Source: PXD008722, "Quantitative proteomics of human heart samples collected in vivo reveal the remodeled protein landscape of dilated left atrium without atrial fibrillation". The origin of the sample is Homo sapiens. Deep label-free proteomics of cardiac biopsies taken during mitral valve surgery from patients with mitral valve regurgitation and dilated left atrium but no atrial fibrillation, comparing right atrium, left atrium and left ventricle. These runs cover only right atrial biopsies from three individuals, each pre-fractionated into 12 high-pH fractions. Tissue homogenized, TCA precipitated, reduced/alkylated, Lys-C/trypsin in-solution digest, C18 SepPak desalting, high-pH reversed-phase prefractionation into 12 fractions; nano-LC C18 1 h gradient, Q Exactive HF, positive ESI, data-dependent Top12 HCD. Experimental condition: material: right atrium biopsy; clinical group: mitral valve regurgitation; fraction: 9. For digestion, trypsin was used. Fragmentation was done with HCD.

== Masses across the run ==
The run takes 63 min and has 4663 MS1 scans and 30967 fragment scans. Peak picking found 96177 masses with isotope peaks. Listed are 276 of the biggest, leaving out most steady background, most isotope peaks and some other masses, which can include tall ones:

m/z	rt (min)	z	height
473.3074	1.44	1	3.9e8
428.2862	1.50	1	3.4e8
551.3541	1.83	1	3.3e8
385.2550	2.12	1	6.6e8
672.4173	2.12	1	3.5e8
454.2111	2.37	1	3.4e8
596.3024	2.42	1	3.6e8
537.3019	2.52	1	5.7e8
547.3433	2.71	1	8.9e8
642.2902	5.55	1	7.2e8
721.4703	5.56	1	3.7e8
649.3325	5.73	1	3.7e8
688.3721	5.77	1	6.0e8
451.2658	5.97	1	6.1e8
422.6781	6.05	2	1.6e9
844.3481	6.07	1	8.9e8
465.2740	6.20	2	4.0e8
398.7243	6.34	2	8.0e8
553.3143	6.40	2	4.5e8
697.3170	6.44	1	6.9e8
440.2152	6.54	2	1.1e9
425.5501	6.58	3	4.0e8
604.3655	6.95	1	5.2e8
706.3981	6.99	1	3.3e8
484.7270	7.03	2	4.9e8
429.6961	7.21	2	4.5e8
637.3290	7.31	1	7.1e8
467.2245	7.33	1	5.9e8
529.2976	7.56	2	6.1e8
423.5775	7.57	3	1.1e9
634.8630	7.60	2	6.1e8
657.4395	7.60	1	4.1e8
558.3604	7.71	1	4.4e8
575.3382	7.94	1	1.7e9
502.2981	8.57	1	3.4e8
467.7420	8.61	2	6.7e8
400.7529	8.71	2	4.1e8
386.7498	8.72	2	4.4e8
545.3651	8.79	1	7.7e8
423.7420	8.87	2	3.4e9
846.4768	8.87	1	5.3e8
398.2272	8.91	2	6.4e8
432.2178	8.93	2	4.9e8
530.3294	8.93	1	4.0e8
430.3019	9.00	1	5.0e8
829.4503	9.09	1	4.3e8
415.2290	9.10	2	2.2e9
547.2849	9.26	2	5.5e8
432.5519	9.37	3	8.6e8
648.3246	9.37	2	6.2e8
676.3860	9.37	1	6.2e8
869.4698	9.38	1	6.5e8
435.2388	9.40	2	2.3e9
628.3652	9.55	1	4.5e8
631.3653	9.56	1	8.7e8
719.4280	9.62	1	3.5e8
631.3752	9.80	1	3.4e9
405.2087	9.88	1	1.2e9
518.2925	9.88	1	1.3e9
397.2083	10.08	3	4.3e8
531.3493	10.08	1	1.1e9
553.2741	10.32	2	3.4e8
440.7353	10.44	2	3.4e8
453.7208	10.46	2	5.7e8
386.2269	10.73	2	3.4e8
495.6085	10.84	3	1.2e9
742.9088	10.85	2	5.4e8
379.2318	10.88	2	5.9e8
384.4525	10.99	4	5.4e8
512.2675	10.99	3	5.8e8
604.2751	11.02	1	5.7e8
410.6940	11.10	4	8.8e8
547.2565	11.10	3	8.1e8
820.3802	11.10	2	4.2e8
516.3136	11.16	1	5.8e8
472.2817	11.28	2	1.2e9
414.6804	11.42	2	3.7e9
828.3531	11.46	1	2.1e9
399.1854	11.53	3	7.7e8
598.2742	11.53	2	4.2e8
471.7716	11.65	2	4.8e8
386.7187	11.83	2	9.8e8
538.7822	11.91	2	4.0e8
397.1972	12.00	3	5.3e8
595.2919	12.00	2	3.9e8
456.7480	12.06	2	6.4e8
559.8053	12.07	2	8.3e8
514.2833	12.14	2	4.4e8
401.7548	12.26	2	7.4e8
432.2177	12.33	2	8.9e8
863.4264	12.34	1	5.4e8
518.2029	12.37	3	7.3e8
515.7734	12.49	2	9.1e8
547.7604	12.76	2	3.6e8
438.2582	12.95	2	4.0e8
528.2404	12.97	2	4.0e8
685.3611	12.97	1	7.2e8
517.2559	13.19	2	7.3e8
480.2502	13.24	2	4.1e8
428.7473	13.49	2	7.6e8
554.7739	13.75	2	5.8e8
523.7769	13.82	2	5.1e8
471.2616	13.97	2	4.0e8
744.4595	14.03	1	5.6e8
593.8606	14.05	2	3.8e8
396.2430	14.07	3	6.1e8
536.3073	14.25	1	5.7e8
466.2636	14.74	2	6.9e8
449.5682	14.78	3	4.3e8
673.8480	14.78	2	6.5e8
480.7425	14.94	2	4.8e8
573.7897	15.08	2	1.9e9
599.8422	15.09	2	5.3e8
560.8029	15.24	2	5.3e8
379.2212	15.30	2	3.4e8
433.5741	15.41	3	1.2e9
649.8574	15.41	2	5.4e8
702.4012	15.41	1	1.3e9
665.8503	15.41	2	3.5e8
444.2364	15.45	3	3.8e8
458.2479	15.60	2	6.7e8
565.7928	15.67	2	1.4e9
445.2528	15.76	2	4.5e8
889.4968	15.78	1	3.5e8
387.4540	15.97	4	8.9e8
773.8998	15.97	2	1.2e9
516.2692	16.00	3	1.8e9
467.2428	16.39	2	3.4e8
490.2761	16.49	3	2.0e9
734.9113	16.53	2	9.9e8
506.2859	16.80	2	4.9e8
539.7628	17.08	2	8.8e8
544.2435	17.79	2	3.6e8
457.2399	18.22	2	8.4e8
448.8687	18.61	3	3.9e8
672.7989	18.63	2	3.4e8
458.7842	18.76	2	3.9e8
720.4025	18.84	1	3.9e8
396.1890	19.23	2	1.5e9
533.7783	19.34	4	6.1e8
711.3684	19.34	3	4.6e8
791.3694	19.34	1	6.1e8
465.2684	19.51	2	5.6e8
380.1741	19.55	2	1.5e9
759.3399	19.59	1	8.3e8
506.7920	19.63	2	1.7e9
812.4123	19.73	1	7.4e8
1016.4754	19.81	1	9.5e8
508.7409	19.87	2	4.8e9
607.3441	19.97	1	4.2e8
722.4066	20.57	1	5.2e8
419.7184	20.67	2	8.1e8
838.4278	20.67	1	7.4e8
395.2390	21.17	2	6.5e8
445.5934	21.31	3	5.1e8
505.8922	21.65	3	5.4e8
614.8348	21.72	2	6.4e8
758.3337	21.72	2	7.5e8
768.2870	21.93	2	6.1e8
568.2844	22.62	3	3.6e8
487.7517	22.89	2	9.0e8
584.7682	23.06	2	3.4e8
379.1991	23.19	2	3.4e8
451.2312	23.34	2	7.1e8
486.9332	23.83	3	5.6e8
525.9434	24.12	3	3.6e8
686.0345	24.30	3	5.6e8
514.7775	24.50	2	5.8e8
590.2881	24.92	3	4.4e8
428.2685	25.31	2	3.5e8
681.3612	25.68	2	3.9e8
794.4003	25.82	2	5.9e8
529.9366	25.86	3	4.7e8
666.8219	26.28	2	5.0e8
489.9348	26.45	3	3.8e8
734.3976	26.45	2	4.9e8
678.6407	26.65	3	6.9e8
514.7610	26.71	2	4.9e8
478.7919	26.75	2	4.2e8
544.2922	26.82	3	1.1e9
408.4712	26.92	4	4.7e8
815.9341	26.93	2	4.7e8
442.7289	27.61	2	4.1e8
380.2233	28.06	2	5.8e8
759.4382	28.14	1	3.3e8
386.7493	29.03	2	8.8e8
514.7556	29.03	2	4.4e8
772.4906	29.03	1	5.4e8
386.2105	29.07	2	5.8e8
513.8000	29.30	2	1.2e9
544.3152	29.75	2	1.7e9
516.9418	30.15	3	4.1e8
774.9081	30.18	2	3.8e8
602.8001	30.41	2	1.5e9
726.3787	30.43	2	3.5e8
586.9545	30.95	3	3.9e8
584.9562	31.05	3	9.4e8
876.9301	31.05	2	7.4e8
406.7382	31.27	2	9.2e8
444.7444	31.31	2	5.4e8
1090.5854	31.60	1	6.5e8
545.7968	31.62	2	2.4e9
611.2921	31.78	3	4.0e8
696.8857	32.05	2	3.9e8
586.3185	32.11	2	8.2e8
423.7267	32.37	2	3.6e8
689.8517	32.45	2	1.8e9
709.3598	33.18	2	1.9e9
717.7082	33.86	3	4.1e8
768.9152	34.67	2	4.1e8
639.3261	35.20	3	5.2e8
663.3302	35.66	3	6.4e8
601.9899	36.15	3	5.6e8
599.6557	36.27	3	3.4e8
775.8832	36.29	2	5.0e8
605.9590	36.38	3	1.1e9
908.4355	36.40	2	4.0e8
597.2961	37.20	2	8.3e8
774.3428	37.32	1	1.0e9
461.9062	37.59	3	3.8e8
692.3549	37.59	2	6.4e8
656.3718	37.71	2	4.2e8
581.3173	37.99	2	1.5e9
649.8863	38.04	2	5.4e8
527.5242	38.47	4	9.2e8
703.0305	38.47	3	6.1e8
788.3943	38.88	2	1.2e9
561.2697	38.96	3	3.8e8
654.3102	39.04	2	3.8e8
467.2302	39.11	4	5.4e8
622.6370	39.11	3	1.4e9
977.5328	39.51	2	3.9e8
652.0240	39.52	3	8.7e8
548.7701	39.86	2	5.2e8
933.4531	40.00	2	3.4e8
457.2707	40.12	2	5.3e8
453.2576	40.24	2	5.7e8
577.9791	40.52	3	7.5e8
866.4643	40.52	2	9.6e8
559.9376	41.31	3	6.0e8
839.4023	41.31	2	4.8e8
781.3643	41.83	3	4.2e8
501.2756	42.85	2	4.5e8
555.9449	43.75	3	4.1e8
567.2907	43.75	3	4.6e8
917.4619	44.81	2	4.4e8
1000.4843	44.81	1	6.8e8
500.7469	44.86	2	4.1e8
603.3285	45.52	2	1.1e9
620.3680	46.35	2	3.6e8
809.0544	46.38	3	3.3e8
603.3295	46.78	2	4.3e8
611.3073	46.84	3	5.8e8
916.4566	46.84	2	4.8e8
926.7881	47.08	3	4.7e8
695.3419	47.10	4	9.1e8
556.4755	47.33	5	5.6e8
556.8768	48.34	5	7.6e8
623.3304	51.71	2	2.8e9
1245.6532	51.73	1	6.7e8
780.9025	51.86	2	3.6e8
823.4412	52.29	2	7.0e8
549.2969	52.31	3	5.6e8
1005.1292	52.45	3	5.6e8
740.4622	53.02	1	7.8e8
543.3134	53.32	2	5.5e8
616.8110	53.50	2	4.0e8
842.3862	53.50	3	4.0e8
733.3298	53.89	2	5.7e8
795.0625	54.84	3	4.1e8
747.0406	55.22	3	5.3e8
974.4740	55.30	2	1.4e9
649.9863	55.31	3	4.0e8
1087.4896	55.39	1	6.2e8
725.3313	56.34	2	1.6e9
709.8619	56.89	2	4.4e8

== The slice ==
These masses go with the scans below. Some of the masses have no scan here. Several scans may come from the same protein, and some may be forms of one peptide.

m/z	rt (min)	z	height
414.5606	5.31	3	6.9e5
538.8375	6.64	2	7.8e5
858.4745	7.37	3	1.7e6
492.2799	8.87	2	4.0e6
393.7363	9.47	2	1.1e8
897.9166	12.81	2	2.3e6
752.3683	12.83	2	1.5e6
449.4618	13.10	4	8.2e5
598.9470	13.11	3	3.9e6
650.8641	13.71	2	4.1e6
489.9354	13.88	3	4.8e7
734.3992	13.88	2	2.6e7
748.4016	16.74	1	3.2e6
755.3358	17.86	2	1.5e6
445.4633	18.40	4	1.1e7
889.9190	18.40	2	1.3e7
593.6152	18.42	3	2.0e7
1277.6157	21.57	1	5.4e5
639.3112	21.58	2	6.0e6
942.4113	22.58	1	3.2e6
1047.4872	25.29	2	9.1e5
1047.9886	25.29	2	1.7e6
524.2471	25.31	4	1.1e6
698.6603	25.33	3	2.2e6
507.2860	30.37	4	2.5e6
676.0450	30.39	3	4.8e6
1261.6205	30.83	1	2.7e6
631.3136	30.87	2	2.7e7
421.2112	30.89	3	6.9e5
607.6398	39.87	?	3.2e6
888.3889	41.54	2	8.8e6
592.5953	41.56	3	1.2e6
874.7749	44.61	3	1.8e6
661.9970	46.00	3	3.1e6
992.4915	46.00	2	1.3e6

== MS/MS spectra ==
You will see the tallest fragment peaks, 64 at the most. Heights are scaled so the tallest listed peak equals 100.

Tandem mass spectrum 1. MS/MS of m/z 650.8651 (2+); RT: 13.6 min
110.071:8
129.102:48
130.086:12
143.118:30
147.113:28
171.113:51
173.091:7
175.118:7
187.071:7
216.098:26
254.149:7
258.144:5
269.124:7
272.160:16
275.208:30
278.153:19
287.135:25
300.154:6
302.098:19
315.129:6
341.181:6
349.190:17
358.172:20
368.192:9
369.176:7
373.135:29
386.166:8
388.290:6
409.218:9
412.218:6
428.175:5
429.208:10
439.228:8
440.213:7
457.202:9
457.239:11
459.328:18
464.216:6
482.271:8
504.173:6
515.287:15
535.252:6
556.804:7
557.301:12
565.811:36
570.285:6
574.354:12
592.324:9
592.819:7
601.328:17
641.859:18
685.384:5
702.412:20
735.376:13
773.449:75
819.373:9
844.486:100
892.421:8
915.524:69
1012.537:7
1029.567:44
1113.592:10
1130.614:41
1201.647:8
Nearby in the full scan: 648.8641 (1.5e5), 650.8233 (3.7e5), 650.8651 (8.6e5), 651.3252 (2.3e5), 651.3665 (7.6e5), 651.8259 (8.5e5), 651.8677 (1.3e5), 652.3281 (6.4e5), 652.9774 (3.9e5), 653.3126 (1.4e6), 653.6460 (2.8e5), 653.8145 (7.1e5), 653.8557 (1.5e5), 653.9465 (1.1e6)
Likeliest peptide: VATNAAAQN(deam)AIKK 99%
Fragment assignments: 147.113 [y1], 275.208 [y2], 388.290 [y3], 459.328 [y4], 574.354 [y5], 702.412 [y6], 773.449 [y7], 844.486 [y8], 915.524 [y9], 1029.567 [y10], 515.287 [y10^2+], 1130.614 [y11], 565.811 [y11^2+], 1201.647 [y12], 601.328 [y12^2+], 171.113 [b2], 272.160 [b3], 457.239 [b5], 129.102 [y1-H2O], 130.086 [y1-NH3], 685.384 [y6-NH3], 1012.537 [y10-NH3], 1113.592 [y11-NH3], 556.804 [y11-H2O^2+], 557.301 [y11-NH3^2+], 592.324 [y12-H2O^2+], 592.819 [y12-NH3^2+], 254.149 [b3-H2O], 368.192 [b4-H2O], 369.176 [b4-NH3], 439.228 [b5-H2O], 440.213 [b5-NH3], 143.118 [a2], 641.859 [precursor-H2O^2+], 173.091 [internal AT], 187.071 [internal N(deam)A], 216.098 [internal TN], 269.124 [internal ATN-H2O], 287.135 [internal ATN], 300.154 [internal N(deam)AI], 315.129 [internal AQN(deam)], 358.172 [internal ATNA], 386.166 [internal AAQN(deam)]

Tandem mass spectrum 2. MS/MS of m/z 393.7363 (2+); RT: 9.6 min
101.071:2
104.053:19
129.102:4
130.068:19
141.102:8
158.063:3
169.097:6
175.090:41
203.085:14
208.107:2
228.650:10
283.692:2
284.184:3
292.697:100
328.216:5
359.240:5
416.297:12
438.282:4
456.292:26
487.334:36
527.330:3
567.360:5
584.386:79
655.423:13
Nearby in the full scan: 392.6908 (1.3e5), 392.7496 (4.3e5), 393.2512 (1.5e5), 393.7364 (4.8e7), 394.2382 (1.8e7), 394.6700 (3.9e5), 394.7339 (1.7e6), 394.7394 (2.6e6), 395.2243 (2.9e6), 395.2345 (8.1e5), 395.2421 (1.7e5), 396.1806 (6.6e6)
Likeliest peptide: MAPALRK 98%
Fragment assignments: 416.297 [y3], 487.334 [y4], 584.386 [y5], 292.697 [y5^2+], 655.423 [y6], 328.216 [y6^2+], 203.085 [b2], 129.102 [y1-H2O], 567.360 [y5-NH3], 284.184 [y5-NH3^2+], 175.090 [a2], 141.102 [internal AP-CO], 169.097 [internal AP], 438.282 [internal PALR], 104.053 [imm M]

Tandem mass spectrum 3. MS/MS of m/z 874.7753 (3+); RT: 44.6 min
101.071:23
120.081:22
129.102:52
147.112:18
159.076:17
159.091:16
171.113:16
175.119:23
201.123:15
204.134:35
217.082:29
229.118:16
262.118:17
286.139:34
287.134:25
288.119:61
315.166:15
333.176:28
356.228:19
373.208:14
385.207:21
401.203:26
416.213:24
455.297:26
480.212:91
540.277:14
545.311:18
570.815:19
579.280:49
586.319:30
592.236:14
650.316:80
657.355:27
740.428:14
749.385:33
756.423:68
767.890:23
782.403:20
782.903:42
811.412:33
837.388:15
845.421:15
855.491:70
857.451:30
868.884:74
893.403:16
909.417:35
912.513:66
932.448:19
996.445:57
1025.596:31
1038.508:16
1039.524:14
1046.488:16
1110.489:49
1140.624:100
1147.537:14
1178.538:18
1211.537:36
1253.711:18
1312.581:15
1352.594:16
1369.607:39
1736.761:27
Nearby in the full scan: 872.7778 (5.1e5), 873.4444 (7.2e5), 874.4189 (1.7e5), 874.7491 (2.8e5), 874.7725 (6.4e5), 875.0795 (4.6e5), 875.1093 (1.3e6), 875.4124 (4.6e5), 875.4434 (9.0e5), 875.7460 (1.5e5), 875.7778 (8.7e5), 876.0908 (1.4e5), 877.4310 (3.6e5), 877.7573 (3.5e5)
Likeliest peptide: SEAIKGAVVGIDLGTTNSC(cam)VAVM(ox)EGK 99%
Fragment assignments: 147.112 [y1], 204.134 [y2], 333.176 [y3], 480.212 [y4], 579.280 [y5], 650.316 [y6], 749.385 [y7], 909.417 [y8], 996.445 [y9], 1110.489 [y10], 1211.537 [y11], 1312.581 [y12], 1369.607 [y13], 217.082 [b2], 288.119 [b3], 401.203 [b4], 586.319 [b6], 657.355 [b7], 756.423 [b8], 855.491 [b9], 912.513 [b10], 1025.596 [b11], 1140.624 [b12], 570.815 [b12^2+], 1253.711 [b13], 857.451 [b18^2+], 129.102 [y1-H2O], 315.166 [y3-H2O], 416.213 [y4-CH4SO], 845.421 [y8-CH4SO], 932.448 [y9-CH4SO], 1046.488 [y10-CH4SO], 1147.537 [y11-CH4SO], 1038.508 [y21-H2O^2+], 373.208 [a4], 159.076 [internal GT], 171.113 [internal AV], 201.123 [internal ID-CO], 229.118 [internal ID], 286.139 [internal GID], 356.228 [internal KGAV], 385.207 [internal VGID]

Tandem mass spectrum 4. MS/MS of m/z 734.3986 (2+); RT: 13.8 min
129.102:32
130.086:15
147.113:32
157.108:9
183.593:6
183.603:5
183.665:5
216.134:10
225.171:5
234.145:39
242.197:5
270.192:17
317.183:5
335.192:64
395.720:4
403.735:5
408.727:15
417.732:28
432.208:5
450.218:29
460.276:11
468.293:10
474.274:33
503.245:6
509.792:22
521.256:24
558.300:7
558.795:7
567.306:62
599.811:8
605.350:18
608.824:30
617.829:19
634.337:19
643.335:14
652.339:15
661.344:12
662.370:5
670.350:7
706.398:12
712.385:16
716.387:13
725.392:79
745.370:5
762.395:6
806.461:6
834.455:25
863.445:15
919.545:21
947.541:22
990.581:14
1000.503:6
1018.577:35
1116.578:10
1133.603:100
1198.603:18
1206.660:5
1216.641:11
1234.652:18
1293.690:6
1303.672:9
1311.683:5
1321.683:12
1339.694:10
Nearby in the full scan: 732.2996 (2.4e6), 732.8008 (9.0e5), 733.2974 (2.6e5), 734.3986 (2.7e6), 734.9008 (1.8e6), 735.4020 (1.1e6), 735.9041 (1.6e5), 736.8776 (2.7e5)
Likeliest peptide: RLPTHTQLADTSK 99%
Fragment assignments: 147.113 [y1], 234.145 [y2], 335.192 [y3], 450.218 [y4], 521.256 [y5], 634.337 [y6], 762.395 [y7], 863.445 [y8], 1000.503 [y9], 1198.603 [y11], 599.811 [y11^2+], 1311.683 [y12], 270.192 [b2], 468.293 [b4], 605.350 [b5], 706.398 [b6], 834.455 [b7], 417.732 [b7^2+], 947.541 [b8], 474.274 [b8^2+], 1018.577 [b9], 509.792 [b9^2+], 1133.603 [b10], 567.306 [b10^2+], 1234.652 [b11], 617.829 [b11^2+], 1321.683 [b12], 661.344 [b12^2+], 129.102 [y1-H2O], 130.086 [y1-NH3], 216.134 [y2-H2O], 317.183 [y3-H2O], 432.208 [y4-H2O], 503.245 [y5-H2O], 745.370 [y7-NH3], 408.727 [b7-H2O^2+], 1116.578 [b10-NH3], 558.300 [b10-H2O^2+], 558.795 [b10-NH3^2+], 1216.641 [b11-H2O], 608.824 [b11-H2O^2+], 1303.672 [b12-H2O], 652.339 [b12-H2O^2+], 242.197 [a2], 806.461 [a7], 919.545 [a8], 990.581 [a9], 1206.660 [a11], 1293.690 [a12], 725.392 [precursor-H2O^2+]

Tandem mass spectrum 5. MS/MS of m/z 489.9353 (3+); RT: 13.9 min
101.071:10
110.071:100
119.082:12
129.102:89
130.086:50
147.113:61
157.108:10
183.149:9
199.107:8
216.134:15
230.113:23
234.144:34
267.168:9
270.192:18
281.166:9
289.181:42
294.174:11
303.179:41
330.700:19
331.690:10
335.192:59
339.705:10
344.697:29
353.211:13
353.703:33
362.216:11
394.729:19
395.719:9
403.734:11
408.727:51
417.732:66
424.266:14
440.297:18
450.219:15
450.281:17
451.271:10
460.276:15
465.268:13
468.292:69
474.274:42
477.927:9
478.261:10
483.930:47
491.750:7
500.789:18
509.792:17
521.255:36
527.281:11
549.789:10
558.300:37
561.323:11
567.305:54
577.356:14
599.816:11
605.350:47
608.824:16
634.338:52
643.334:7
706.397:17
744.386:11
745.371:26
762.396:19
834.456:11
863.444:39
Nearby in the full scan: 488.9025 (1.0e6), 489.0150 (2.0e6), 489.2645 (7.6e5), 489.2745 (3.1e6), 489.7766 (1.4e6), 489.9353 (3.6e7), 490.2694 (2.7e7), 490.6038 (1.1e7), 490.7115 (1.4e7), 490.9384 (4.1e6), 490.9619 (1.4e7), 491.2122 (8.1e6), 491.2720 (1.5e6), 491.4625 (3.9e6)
Same neutral mass as scan 4, at another charge and at about the same time. Shared peaks include that scan's y1, y2, y3, y4, y5, y6, y7 and y8.
Likeliest peptide: RLPTHTQLADTSK 99%
Fragment assignments: 147.113 [y1], 234.144 [y2], 335.192 [y3], 450.219 [y4], 521.255 [y5], 634.338 [y6], 762.396 [y7], 863.444 [y8], 270.192 [b2], 468.292 [b4], 605.350 [b5], 303.179 [b5^2+], 706.397 [b6], 353.703 [b6^2+], 834.456 [b7], 417.732 [b7^2+], 474.274 [b8^2+], 509.792 [b9^2+], 567.305 [b10^2+], 129.102 [y1-H2O], 130.086 [y1-NH3], 216.134 [y2-H2O], 744.386 [y7-H2O], 745.371 [y7-NH3], 491.750 [y9-H2O^2+], 450.281 [b4-H2O], 294.174 [b5-H2O^2+], 344.697 [b6-H2O^2+], 408.727 [b7-H2O^2+], 465.268 [b8-H2O^2+], 500.789 [b9-H2O^2+], 558.300 [b10-H2O^2+], 608.824 [b11-H2O^2+], 440.297 [a4], 577.356 [a5], 483.930 [precursor-H2O^3+], 199.107 [internal PT], 230.113 [internal TQ], 101.071 [imm Q], 110.071 [imm H]

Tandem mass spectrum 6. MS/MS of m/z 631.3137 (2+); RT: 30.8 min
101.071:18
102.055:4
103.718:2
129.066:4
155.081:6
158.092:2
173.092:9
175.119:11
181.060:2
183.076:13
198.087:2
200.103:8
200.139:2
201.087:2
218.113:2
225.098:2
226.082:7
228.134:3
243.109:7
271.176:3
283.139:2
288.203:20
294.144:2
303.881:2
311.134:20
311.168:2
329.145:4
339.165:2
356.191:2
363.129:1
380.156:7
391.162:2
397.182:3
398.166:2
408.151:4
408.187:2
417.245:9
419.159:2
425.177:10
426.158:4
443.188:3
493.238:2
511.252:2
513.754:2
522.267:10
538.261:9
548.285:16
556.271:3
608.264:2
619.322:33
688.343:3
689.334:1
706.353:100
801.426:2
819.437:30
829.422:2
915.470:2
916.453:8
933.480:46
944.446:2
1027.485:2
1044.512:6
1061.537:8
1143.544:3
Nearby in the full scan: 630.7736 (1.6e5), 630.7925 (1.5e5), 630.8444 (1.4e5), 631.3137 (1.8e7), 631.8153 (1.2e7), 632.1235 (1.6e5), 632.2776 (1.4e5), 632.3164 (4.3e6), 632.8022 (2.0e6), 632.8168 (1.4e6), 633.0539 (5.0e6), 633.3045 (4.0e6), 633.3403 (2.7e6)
Likeliest peptide: EAQNLSAMEIR 99%
Fragment assignments: 175.119 [y1], 288.203 [y2], 417.245 [y3], 548.285 [y4], 619.322 [y5], 706.353 [y6], 819.437 [y7], 933.480 [y8], 1061.537 [y9], 201.087 [b2], 329.145 [b3], 443.188 [b4], 556.271 [b5], 158.092 [y1-NH3], 271.176 [y2-NH3], 688.343 [y6-H2O], 801.426 [y7-H2O], 915.470 [y8-H2O], 916.453 [y8-NH3], 1044.512 [y9-NH3], 522.267 [y9-H2O^2+], 183.076 [b2-H2O], 311.134 [b3-H2O], 425.177 [b4-H2O], 426.158 [b4-NH3], 538.261 [b5-H2O], 102.055 [a1], 173.092 [a2], 200.103 [internal AQ], 200.139 [internal NL-CO], 228.134 [internal NL], 243.109 [internal QN], 356.191 [internal QNL], 419.159 [internal SAME], 101.071 [imm Q]

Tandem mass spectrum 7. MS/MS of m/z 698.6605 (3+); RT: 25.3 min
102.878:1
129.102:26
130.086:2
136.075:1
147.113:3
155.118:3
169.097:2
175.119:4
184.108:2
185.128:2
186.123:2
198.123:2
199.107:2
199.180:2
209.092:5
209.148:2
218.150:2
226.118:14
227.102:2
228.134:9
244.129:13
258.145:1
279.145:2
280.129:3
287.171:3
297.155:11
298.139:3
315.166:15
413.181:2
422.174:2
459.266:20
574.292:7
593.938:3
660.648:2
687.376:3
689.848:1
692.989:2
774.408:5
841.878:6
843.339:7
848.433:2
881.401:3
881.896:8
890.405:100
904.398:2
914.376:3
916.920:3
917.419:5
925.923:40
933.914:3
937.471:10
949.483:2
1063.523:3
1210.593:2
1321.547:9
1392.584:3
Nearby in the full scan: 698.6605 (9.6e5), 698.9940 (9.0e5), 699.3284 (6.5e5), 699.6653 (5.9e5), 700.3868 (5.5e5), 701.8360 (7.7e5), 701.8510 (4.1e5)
Likeliest peptide: DKAPGQREC(cam)DYSIDGINR 99%
Fragment assignments: 175.119 [y1], 459.266 [y4], 574.292 [y5], 687.376 [y6], 774.408 [y7], 937.471 [y8], 841.878 [y14^2+], 890.405 [y15^2+], 593.938 [y15^3+], 925.923 [y16^2+], 244.129 [b2], 315.166 [b3], 881.401 [y15-H2O^2+], 881.896 [y15-NH3^2+], 916.920 [y16-H2O^2+], 917.419 [y16-NH3^2+], 226.118 [b2-H2O], 227.102 [b2-NH3], 297.155 [b3-H2O], 298.139 [b3-NH3], 287.171 [a3], 692.989 [precursor-NH3^3+], 169.097 [internal AP], 228.134 [internal IN], 136.075 [imm Y]

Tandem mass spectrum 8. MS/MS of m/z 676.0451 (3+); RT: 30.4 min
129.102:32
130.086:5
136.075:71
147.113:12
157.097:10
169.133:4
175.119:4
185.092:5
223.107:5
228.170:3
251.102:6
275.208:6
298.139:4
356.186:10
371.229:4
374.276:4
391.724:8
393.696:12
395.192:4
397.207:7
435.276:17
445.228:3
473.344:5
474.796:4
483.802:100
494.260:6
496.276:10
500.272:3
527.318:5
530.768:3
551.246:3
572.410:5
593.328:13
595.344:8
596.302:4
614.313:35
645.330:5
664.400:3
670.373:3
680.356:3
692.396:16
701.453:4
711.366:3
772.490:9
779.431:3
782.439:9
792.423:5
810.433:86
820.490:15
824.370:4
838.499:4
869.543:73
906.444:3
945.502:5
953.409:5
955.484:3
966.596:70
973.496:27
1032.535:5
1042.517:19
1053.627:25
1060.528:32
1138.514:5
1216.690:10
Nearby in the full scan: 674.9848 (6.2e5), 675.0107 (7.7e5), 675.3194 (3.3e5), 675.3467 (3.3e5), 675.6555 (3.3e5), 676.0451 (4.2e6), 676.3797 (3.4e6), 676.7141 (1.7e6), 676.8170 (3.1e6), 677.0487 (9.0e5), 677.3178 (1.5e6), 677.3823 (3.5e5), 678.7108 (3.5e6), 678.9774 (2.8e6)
Likeliest peptide: KLEEGGPVYSPPAEVVVKK 99%
Fragment assignments: 147.113 [y1], 275.208 [y2], 374.276 [y3], 473.344 [y4], 572.410 [y5], 701.453 [y6], 772.490 [y7], 869.543 [y8], 435.276 [y8^2+], 966.596 [y9], 483.802 [y9^2+], 1053.627 [y10], 527.318 [y10^2+], 1216.690 [y11], 371.229 [b3], 500.272 [b4], 614.313 [b6], 711.366 [b7], 356.186 [b7^2+], 810.433 [b8], 973.496 [b9], 1060.528 [b10], 530.768 [b10^2+], 129.102 [y1-H2O], 130.086 [y1-NH3], 474.796 [y9-H2O^2+], 596.302 [b6-H2O], 792.423 [b8-H2O], 397.207 [b8-NH3^2+], 955.484 [b9-H2O], 1042.517 [b10-H2O], 782.439 [a8], 945.502 [a9], 1032.535 [a10], 670.373 [precursor-NH3^3+], 157.097 [internal SP-CO], 185.092 [internal SP], 223.107 [internal YS-CO], 228.170 [internal VK], 251.102 [internal YS], 298.139 [internal PAE], 395.192 [internal PPAE], 494.260 [internal PPAEV], 496.276 [internal PAEVV], 593.328 [internal PPAEVV], 595.344 [internal PAEVVV], 136.075 [imm Y]

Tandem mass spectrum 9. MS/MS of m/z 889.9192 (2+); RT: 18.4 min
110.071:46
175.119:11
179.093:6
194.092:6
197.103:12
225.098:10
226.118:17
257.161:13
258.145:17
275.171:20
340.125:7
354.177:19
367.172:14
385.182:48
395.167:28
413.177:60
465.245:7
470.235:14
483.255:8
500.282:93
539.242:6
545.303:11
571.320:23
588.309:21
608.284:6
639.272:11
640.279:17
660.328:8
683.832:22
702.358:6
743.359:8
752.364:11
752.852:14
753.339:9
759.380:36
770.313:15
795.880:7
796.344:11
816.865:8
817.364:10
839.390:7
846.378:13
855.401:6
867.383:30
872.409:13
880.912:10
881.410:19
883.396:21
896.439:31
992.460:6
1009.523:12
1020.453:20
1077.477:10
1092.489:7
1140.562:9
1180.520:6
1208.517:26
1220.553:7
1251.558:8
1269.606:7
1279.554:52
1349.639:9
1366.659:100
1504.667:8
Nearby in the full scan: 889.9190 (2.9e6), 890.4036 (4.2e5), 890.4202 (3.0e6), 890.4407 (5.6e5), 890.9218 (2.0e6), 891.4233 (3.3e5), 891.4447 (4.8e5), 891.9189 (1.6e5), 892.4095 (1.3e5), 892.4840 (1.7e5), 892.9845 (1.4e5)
Likeliest peptide: TSSHPEMLHGMAPQQK 99%
Fragment assignments: 275.171 [y2], 500.282 [y4], 571.320 [y5], 702.358 [y6], 759.380 [y7], 896.439 [y8], 1009.523 [y9], 1140.562 [y10], 1269.606 [y11], 1366.659 [y12], 683.832 [y12^2+], 752.364 [y13^2+], 795.880 [y14^2+], 839.390 [y15^2+], 413.177 [b4], 639.272 [b6], 770.313 [b7], 883.396 [b8], 1020.453 [b9], 1077.477 [b10], 539.242 [b10^2+], 1208.517 [b11], 1279.554 [b12], 640.279 [b12^2+], 1504.667 [b14], 816.865 [b15^2+], 257.161 [y2-H2O], 258.145 [y2-NH3], 483.255 [y4-NH3], 1349.639 [y12-NH3], 743.359 [y13-H2O^2+], 395.167 [b4-H2O], 385.182 [a4], 855.401 [a8], 992.460 [a9], 1180.520 [a11], 1251.558 [a12], 880.912 [precursor-H2O^2+], 881.410 [precursor-NH3^2+], 197.103 [internal SH-CO], 225.098 [internal SH], 226.118 [internal PQ], 354.177 [internal PQQ], 608.284 [internal PEMLH], 110.071 [imm H], 817.364 [b15^2+ 13C]

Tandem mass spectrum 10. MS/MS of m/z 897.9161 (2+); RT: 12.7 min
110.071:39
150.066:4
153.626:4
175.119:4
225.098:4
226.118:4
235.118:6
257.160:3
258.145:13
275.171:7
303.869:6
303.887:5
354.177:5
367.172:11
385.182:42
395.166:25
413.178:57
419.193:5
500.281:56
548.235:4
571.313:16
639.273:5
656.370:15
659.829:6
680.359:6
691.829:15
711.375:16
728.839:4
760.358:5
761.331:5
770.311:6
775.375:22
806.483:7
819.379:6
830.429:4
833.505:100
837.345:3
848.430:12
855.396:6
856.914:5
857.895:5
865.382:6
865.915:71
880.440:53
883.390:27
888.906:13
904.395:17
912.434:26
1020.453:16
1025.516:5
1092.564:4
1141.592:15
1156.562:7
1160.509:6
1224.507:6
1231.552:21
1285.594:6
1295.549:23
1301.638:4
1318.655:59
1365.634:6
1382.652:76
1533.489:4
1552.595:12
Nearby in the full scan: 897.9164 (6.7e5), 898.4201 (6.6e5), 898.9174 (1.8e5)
Compared with scan 9, the neutral mass is about 15.99 Da heavier. Recurring here: scan 9's b4, b6, b7, b8, b9, y2, y4 and y5. Moved by the same mass: that scan's b11 to 1224.507, b12 to 1295.549, y7 to 775.375, y8 to 912.434, y9 to 1025.516.
Likeliest peptide: TSSHPEMLHGM(ox)APQQK 99%
Fragment assignments: 275.171 [y2], 500.281 [y4], 571.313 [y5], 775.375 [y7], 912.434 [y8], 1025.516 [y9], 1156.562 [y10], 1285.594 [y11], 1382.652 [y12], 691.829 [y12^2+], 760.358 [y13^2+], 413.178 [b4], 639.273 [b6], 770.311 [b7], 883.390 [b8], 1020.453 [b9], 1224.507 [b11], 1295.549 [b12], 257.160 [y2-H2O], 258.145 [y2-NH3], 711.375 [y7-CH4SO], 848.430 [y8-CH4SO], 1092.564 [y10-CH4SO], 1318.655 [y12-CH4SO], 1365.634 [y12-NH3], 659.829 [y12-CH4SO^2+], 395.166 [b4-H2O], 865.382 [b8-H2O], 1160.509 [b11-CH4SO], 1231.552 [b12-CH4SO], 385.182 [a4], 855.396 [a8], 865.915 [precursor-CH4SO^2+], 888.906 [precursor-H2O^2+], 225.098 [internal SH], 226.118 [internal PQ], 235.118 [internal HP], 354.177 [internal PQQ], 110.071 [imm H]

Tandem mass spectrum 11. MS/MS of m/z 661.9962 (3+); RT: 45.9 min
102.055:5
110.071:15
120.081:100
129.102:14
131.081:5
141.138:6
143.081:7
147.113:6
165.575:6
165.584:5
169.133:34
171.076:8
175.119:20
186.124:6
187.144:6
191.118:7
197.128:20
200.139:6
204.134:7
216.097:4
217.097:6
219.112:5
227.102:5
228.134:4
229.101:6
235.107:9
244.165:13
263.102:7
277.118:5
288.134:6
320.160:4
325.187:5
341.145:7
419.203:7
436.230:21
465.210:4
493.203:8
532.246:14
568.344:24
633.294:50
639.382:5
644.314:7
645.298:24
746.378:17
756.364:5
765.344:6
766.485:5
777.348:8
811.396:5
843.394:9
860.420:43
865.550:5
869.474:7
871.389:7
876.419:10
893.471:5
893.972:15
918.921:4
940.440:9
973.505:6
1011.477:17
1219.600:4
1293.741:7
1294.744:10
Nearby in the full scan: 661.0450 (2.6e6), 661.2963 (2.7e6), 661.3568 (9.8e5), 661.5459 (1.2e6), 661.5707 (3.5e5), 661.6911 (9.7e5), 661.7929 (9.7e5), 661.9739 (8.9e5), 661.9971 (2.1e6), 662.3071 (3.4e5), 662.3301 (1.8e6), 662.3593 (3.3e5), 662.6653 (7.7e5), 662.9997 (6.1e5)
Likeliest peptide: GKYSEVFEAINITNNER 99%
Fragment assignments: 175.119 [y1], 532.246 [y4], 633.294 [y5], 746.378 [y6], 860.420 [y7], 973.505 [y8], 186.124 [b2], 811.396 [b7], 940.440 [b8], 1011.477 [b9], 843.394 [y7-NH3], 200.139 [internal IN-CO], 216.097 [internal TN], 228.134 [internal IN], 277.118 [internal FE], 102.055 [imm E], 120.081 [imm F]

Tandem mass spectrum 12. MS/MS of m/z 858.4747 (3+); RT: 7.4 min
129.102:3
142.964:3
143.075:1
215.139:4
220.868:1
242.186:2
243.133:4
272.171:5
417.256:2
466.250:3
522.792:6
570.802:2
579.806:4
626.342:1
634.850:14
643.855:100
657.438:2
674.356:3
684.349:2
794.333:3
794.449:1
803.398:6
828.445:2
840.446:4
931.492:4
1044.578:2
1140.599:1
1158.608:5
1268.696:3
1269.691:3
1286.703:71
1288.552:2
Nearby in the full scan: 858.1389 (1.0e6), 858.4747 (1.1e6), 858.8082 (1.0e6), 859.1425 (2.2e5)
Likeliest peptide: no confident match

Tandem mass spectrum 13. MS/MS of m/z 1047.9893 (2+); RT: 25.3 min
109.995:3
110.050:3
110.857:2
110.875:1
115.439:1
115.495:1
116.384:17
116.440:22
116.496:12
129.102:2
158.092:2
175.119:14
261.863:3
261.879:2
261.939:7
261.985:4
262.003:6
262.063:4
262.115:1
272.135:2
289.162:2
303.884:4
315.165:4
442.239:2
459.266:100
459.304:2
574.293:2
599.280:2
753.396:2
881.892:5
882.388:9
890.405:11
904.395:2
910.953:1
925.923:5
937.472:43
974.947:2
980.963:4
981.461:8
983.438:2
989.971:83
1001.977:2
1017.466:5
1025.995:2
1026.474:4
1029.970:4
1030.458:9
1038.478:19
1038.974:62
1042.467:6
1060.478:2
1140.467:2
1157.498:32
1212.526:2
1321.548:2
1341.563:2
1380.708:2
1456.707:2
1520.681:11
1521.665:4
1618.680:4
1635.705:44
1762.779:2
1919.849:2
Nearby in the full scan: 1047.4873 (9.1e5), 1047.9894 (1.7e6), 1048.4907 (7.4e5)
Likeliest peptide: DKAPGQREC(cam)DYSIDGINR as its M+1 isotope 99%
Fragment assignments: 175.119 [y1], 289.162 [y2], 459.266 [y4], 574.293 [y5], 937.472 [y8], 1212.526 [y10], 1341.563 [y11], 890.405 [y15^2+], 925.923 [y16^2+], 989.971 [y17^2+], 315.165 [b3], 753.396 [b7], 1042.467 [b9], 1157.498 [b10], 1520.681 [b13], 1635.705 [b14], 1919.849 [b17], 158.092 [y1-NH3], 272.135 [y2-NH3], 442.239 [y4-NH3], 1762.779 [y15-NH3], 881.892 [y15-NH3^2+], 980.963 [y17-H2O^2+], 981.461 [y17-NH3^2+], 1140.467 [b10-NH3], 1618.680 [b14-NH3], 1038.478 [precursor-H2O^2+], 1038.974 [precursor-NH3^2+], 882.388 [y15-NH3^2+ 13C]

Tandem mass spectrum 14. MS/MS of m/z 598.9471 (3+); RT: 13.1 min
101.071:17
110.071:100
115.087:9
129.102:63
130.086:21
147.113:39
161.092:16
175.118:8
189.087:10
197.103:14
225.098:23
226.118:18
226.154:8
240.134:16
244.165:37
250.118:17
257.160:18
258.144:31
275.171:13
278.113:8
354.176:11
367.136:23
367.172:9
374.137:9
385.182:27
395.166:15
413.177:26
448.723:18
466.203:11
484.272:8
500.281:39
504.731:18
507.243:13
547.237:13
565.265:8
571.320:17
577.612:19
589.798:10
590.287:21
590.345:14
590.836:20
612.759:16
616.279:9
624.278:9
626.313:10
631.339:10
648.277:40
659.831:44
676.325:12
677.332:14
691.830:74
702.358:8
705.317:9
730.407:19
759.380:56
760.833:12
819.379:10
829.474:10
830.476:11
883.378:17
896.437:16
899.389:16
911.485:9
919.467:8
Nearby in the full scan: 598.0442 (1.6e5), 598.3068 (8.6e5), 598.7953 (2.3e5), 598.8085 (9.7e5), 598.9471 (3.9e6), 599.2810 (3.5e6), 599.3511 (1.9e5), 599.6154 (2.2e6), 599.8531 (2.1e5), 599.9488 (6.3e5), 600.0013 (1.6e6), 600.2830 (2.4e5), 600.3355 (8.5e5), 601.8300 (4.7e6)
The same neutral mass as scan 10, in a different charge state and at about the same time. A modification may sit on another residue here, which would move the fragments between the two sites. Recurring here: that scan's b4, y2, y4, y5 and y12^2+.
Likeliest peptide: TSSHPEM(ox)LHGMAPQQK 99%
Fragment assignments: 147.113 [y1], 275.171 [y2], 500.281 [y4], 571.320 [y5], 702.358 [y6], 759.380 [y7], 896.437 [y8], 448.723 [y8^2+], 691.830 [y12^2+], 507.243 [y13^3+], 565.265 [y15^3+], 189.087 [b2], 413.177 [b4], 899.389 [b8], 547.237 [b10^2+], 612.759 [b11^2+], 648.277 [b12^2+], 760.833 [b14^2+], 129.102 [y1-H2O], 130.086 [y1-NH3], 257.160 [y2-H2O], 258.144 [y2-NH3], 659.831 [y12-CH4SO^2+], 395.166 [b4-H2O], 161.092 [a2], 385.182 [a4], 577.612 [precursor-CH4SO^3+], 197.103 [internal SH-CO], 225.098 [internal SH], 226.118 [internal PQ], 354.176 [internal PQQ], 374.137 [internal PEM(ox)], 624.278 [internal PEM(ox)LH], 101.071 [imm Q], 110.071 [imm H]
Probably co-isolated: DNHVVAAGGVEK [z=2] - 367.136 [b3], 466.203 [b4], 631.339 [y7], 730.407 [y8], 829.474 [y9]

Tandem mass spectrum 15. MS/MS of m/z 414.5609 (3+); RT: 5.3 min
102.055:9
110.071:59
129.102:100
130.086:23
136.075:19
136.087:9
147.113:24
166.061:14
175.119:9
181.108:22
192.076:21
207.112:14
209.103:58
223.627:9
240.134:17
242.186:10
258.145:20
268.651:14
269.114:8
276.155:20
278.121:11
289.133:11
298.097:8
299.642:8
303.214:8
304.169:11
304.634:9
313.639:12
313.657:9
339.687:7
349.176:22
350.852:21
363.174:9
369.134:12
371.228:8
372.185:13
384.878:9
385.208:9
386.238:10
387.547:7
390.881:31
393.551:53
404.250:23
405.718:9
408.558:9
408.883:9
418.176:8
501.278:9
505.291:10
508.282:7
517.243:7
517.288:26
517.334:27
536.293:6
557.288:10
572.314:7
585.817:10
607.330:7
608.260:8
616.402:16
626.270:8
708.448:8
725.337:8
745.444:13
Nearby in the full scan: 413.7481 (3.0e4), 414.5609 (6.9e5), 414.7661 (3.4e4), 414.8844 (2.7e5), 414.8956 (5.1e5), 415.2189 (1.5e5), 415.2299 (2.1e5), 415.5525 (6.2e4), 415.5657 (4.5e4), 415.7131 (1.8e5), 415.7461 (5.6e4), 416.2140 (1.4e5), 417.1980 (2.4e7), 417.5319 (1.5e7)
Likeliest peptide: AHC(cam)KEVIKEK 99%
Fragment assignments: 147.113 [y1], 276.155 [y2], 404.250 [y3], 517.334 [y4], 616.402 [y5], 745.444 [y6], 517.288 [y8^2+], 585.817 [y9^2+], 390.881 [y9^3+], 209.103 [b2], 369.134 [b3], 626.270 [b5], 313.639 [b5^2+], 725.337 [b6], 363.174 [b6^2+], 129.102 [y1-H2O], 130.086 [y1-NH3], 258.145 [y2-H2O], 386.238 [y3-H2O], 508.282 [y8-H2O^2+], 608.260 [b5-H2O], 304.634 [b5-H2O^2+], 181.108 [a2], 408.558 [precursor-H2O^3+], 408.883 [precursor-NH3^3+], 242.186 [internal IK], 289.133 [internal C(cam)K], 298.097 [internal HC(cam)], 371.228 [internal IKE], 418.176 [internal C(cam)KE], 517.243 [internal C(cam)KEV], 102.055 [imm E], 110.071 [imm H]

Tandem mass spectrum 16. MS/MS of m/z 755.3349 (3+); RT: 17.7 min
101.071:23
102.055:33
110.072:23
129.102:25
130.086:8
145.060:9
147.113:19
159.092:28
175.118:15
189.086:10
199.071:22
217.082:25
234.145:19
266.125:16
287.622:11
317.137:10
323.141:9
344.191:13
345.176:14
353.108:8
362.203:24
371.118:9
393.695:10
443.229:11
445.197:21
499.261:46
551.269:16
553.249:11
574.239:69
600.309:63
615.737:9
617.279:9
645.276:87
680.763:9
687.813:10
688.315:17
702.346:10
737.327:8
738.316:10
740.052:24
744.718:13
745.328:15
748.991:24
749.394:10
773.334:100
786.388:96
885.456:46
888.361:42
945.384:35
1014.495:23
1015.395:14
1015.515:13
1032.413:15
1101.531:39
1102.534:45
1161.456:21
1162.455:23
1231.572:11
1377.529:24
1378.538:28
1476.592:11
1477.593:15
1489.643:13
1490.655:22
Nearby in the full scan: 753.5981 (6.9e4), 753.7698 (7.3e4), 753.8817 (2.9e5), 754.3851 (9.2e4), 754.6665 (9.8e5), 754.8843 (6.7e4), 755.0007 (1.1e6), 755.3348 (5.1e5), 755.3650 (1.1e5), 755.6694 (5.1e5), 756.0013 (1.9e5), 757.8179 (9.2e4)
Likeliest peptide: no confident match

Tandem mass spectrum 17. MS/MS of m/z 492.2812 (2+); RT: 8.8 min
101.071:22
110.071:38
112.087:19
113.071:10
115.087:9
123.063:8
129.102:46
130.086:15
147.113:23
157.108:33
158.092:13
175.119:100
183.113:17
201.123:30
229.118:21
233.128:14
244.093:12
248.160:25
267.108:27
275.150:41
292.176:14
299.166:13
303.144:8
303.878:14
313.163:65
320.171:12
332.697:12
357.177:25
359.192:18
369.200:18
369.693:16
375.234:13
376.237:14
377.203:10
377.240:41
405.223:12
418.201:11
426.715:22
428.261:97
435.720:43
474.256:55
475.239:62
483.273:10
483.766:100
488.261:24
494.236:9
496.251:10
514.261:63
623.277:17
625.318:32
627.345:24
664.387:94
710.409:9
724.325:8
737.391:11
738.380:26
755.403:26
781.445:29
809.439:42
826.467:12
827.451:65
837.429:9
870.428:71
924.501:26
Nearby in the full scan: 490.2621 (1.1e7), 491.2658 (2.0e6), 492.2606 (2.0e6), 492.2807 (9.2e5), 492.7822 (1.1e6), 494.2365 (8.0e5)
Likeliest peptide: RYPAHLAR 99%
Fragment assignments: 175.119 [y1], 664.387 [y6], 332.697 [y6^2+], 827.451 [y7], 320.171 [b2], 488.261 [b4], 625.318 [b5], 313.163 [b5^2+], 809.439 [b7], 405.223 [b7^2+], 157.108 [y1-H2O], 158.092 [y1-NH3], 303.144 [b2-NH3], 292.176 [a2], 781.445 [a7], 483.273 [precursor-H2O^2+], 483.766 [precursor-NH3^2+], 110.071 [imm H], 112.087 [imm R-NH3]

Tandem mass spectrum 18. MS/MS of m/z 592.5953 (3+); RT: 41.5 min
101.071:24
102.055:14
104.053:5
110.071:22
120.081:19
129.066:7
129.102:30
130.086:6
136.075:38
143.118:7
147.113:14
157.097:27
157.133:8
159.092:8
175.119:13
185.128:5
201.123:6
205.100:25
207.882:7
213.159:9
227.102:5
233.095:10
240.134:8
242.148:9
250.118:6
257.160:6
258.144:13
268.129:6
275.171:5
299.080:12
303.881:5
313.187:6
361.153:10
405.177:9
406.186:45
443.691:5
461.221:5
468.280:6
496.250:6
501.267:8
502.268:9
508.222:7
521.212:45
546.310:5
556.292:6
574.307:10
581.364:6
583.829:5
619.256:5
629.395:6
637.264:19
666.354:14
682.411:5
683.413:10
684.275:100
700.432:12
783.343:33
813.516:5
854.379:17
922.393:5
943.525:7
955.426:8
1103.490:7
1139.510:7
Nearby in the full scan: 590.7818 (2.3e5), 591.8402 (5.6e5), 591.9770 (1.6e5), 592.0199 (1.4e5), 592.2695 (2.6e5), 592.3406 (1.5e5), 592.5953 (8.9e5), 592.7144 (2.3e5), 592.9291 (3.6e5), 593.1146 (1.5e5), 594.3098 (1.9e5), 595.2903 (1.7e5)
Likeliest peptide: TMQFEPSTAVYDAC(cam)R 99%
Fragment assignments: 175.119 [y1], 406.186 [y3], 521.212 [y4], 684.275 [y5], 783.343 [y6], 854.379 [y7], 955.426 [y8], 1139.510 [y10], 233.095 [b2], 361.153 [b3], 508.222 [b4], 637.264 [b5], 922.393 [b8], 619.256 [b5-H2O], 205.100 [a2], 227.102 [internal EP], 405.177 [internal QFE], 101.071 [imm Q], 102.055 [imm E], 104.053 [imm M], 120.081 [imm F], 136.075 [imm Y]

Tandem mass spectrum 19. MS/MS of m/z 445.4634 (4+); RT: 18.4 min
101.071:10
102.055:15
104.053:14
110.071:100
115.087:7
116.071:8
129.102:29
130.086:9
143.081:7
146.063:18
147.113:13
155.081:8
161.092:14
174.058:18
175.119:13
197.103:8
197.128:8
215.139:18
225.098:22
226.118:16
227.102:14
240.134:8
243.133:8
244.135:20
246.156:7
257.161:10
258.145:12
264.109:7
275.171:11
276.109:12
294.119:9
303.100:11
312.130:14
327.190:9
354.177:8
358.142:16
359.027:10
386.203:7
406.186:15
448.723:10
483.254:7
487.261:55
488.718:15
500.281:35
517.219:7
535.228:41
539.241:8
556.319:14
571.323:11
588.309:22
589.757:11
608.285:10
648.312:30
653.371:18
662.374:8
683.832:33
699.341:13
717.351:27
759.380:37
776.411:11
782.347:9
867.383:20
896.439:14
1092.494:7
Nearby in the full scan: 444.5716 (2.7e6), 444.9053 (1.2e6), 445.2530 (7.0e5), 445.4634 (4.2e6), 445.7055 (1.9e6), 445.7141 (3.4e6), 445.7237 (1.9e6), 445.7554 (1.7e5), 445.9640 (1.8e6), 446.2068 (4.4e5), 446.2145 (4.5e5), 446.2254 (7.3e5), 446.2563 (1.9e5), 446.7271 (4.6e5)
The same neutral mass as scan 9, at another charge and at about the same time. The peaks in common include scan 9's b10^2+, y2, y4, y5, y7, y8 and y12^2+.
Likeliest peptide: TSSHPEMLHGMAPQQK 99%
Fragment assignments: 147.113 [y1], 275.171 [y2], 500.281 [y4], 571.323 [y5], 759.380 [y7], 896.439 [y8], 448.723 [y8^2+], 683.832 [y12^2+], 539.241 [b10^2+], 129.102 [y1-H2O], 130.086 [y1-NH3], 257.161 [y2-H2O], 258.145 [y2-NH3], 386.203 [y3-NH3], 483.254 [y4-NH3], 161.092 [a2], 294.119 [internal SSH-H2O], 312.130 [internal SSH], 354.177 [internal PQQ], 358.142 [internal PEM], 608.285 [internal PEMLH], 101.071 [imm Q], 102.055 [imm E], 104.053 [imm M], 110.071 [imm H]

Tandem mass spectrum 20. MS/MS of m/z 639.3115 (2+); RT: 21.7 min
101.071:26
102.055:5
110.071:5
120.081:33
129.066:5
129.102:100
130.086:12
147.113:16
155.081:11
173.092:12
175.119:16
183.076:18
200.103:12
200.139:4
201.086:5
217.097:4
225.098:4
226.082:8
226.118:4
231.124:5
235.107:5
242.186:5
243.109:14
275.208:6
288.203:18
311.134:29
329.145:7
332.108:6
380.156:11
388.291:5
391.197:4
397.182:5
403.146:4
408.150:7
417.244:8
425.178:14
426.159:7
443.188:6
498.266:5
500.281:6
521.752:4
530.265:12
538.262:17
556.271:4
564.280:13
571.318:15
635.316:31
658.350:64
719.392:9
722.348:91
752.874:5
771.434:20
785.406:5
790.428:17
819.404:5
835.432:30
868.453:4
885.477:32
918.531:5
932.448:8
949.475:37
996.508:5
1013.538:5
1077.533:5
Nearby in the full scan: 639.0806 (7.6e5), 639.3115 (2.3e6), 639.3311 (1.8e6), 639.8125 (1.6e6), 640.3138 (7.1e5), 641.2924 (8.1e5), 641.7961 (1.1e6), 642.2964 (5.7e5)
Against scan 6, this peptide measures about 16.00 Da heavier. Recurring here: that scan's b2, b3, b4, b5, y1, y2 and y3. Moved by the same mass: that scan's y4 to 564.280, y5 to 635.316, y6 to 722.348, y7 to 835.432, y8 to 949.475.
Likeliest peptide: EAQNLSAM(ox)EIR 99%
Fragment assignments: 175.119 [y1], 288.203 [y2], 417.244 [y3], 564.280 [y4], 635.316 [y5], 722.348 [y6], 835.432 [y7], 949.475 [y8], 1077.533 [y9], 201.086 [b2], 329.145 [b3], 443.188 [b4], 556.271 [b5], 500.281 [y4-CH4SO], 571.318 [y5-CH4SO], 658.350 [y6-CH4SO], 771.434 [y7-CH4SO], 885.477 [y8-CH4SO], 932.448 [y8-NH3], 1013.538 [y9-CH4SO], 530.265 [y9-H2O^2+], 183.076 [b2-H2O], 311.134 [b3-H2O], 425.178 [b4-H2O], 426.159 [b4-NH3], 538.262 [b5-H2O], 102.055 [a1], 173.092 [a2], 200.103 [internal AQ], 243.109 [internal QN], 101.071 [imm Q]

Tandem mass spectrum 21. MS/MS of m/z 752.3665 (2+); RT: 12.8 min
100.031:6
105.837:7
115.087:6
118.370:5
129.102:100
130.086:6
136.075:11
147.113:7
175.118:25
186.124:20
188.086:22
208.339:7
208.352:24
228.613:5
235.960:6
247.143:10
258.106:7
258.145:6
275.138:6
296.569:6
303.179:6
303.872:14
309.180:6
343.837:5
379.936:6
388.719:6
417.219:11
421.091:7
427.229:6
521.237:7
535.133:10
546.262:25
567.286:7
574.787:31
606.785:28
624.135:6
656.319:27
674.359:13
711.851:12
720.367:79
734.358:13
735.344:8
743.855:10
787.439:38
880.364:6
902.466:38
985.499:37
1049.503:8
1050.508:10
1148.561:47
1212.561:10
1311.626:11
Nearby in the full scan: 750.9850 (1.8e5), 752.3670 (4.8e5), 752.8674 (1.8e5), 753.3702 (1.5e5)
Likeliest peptide: KYYM(ox)DLKENQR 99%
Fragment assignments: 175.118 [y1], 303.179 [y2], 417.219 [y3], 546.262 [y4], 674.359 [y5], 787.439 [y6], 902.466 [y7], 1049.503 [y8], 1212.561 [y9], 606.785 [y9^2+], 985.499 [y8-CH4SO], 1148.561 [y9-CH4SO], 574.787 [y9-CH4SO^2+], 1311.626 [y10-CH4SO], 275.138 [b2-NH3], 427.229 [a3], 720.367 [precursor-CH4SO^2+], 743.855 [precursor-NH3^2+], 136.075 [imm Y], 1050.508 [y8 13C]

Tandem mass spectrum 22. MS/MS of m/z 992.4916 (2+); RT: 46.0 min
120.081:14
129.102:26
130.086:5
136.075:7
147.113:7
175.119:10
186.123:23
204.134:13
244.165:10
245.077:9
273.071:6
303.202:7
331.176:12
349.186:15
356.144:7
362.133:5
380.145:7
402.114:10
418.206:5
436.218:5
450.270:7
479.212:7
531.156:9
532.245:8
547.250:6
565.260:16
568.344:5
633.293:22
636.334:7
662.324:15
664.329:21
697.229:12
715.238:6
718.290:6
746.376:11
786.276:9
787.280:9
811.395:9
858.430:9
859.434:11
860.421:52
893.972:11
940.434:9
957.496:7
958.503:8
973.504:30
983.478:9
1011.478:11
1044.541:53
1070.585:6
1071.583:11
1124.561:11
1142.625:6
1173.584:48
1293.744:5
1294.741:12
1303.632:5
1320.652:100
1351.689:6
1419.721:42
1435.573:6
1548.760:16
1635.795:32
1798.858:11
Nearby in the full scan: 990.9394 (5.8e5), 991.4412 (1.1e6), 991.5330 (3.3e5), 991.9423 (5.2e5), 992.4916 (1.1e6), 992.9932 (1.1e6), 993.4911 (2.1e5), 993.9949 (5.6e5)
Same neutral mass as scan 11, at another charge and at about the same time. Shared peaks include that scan's b8, b9, y1, y4, y5, y6, y7 and y8.
Likeliest peptide: GKYSEVFEAINITNNER 99%
Fragment assignments: 175.119 [y1], 418.206 [y3], 532.245 [y4], 633.293 [y5], 746.376 [y6], 860.421 [y7], 973.504 [y8], 1044.541 [y9], 1173.584 [y10], 1320.652 [y11], 1419.721 [y12], 1548.760 [y13], 1635.795 [y14], 1798.858 [y15], 186.123 [b2], 349.186 [b3], 436.218 [b4], 565.260 [b5], 664.329 [b6], 811.395 [b7], 940.434 [b8], 1011.478 [b9], 1124.561 [b10], 1351.689 [b12], 1303.632 [y11-NH3], 331.176 [b3-H2O], 547.250 [b5-H2O], 636.334 [a6], 983.478 [precursor-H2O^2+], 362.133 [internal YSE-H2O], 380.145 [internal YSE], 479.212 [internal YSEV], 120.081 [imm F], 136.075 [imm Y]

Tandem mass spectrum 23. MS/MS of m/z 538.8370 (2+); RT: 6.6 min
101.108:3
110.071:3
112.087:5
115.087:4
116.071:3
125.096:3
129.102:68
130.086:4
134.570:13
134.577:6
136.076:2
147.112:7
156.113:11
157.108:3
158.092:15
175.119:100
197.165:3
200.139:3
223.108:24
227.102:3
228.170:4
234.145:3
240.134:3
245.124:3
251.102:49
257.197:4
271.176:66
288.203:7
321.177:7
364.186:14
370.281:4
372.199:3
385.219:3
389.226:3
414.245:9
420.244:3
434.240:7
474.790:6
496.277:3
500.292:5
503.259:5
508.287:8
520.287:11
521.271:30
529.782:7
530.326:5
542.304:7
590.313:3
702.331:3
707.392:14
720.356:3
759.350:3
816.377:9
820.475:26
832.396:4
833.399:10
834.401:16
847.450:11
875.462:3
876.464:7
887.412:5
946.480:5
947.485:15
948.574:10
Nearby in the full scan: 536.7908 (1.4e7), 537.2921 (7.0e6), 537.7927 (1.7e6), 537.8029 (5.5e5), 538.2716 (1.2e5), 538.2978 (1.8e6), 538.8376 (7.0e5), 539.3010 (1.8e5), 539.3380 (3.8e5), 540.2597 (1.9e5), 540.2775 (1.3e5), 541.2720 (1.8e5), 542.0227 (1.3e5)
Likeliest peptide: KKISTVVSSK 99%
Fragment assignments: 147.112 [y1], 234.145 [y2], 321.177 [y3], 420.244 [y4], 707.392 [y7], 820.475 [y8], 948.574 [y9], 474.790 [y9^2+], 257.197 [b2], 370.281 [b3], 129.102 [y1-H2O], 130.086 [y1-NH3], 101.108 [a1], 530.326 [precursor-NH3^2+]

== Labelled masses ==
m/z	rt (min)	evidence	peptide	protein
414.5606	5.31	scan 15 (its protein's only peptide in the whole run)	AHC(cam)KEVIKEK	ENY2 (rests on one peptide)
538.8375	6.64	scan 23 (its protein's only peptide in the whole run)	KKISTVVSSK	SRP14 (rests on one peptide)
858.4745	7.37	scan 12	not assigned	-
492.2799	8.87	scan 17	RYPAHLAR	DCTPP1
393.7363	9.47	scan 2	MAPALRK	NDUFS7
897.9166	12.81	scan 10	TSSHPEMLHGM(ox)APQQK	MLIP
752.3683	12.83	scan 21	KYYM(ox)DLKENQR	PURA
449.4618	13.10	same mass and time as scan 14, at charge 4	TSSHPEM(ox)LHGMAPQQK	MLIP
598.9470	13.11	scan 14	TSSHPEM(ox)LHGMAPQQK	MLIP
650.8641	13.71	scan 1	VATNAAAQN(deam)AIKK	TLN2
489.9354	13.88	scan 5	RLPTHTQLADTSK	MLIP
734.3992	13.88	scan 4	RLPTHTQLADTSK	MLIP
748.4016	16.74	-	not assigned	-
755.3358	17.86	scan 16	not assigned	-
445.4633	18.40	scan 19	TSSHPEMLHGMAPQQK	MLIP
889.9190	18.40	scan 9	TSSHPEMLHGMAPQQK	MLIP
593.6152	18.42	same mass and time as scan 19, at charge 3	TSSHPEMLHGMAPQQK	MLIP
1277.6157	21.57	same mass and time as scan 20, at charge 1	EAQNLSAM(ox)EIR	IARS2
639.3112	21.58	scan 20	EAQNLSAM(ox)EIR	IARS2
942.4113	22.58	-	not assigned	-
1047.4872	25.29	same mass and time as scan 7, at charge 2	DKAPGQREC(cam)DYSIDGINR	TLN2
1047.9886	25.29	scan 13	DKAPGQREC(cam)DYSIDGINR as its M+1 isotope	TLN2
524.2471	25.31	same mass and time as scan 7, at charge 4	DKAPGQREC(cam)DYSIDGINR	TLN2
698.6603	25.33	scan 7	DKAPGQREC(cam)DYSIDGINR	TLN2
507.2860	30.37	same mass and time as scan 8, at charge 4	KLEEGGPVYSPPAEVVVKK	LETM1
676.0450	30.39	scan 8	KLEEGGPVYSPPAEVVVKK	LETM1
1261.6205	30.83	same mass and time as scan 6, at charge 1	EAQNLSAMEIR	IARS2
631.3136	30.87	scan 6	EAQNLSAMEIR	IARS2
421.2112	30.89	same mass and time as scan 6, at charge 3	EAQNLSAMEIR	IARS2
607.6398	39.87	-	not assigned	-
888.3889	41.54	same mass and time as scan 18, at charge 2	TMQFEPSTAVYDAC(cam)R	TLN2
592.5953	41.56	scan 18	TMQFEPSTAVYDAC(cam)R	TLN2
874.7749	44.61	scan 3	SEAIKGAVVGIDLGTTNSC(cam)VAVM(ox)EGK	HSPA9
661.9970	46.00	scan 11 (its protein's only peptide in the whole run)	GKYSEVFEAINITNNER	CSNK2A2 (rests on one peptide)
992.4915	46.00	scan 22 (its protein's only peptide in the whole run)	GKYSEVFEAINITNNER	CSNK2A2 (rests on one peptide)

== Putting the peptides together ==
- Scans 1, 7, 13 and 18: 3 peptides of Talin-2 (TLN2, Q9Y4G6). These scans cover residues 18-32, 902-914 and 1655-1672 of its 2542 residues.
- Scans 4, 5, 9, 10, 14 and 19: 2 peptides of Muscular LMNA-interacting protein (MLIP, Q5VWP3). These scans cover residues 53-65 and 197-212 of its 993 residues.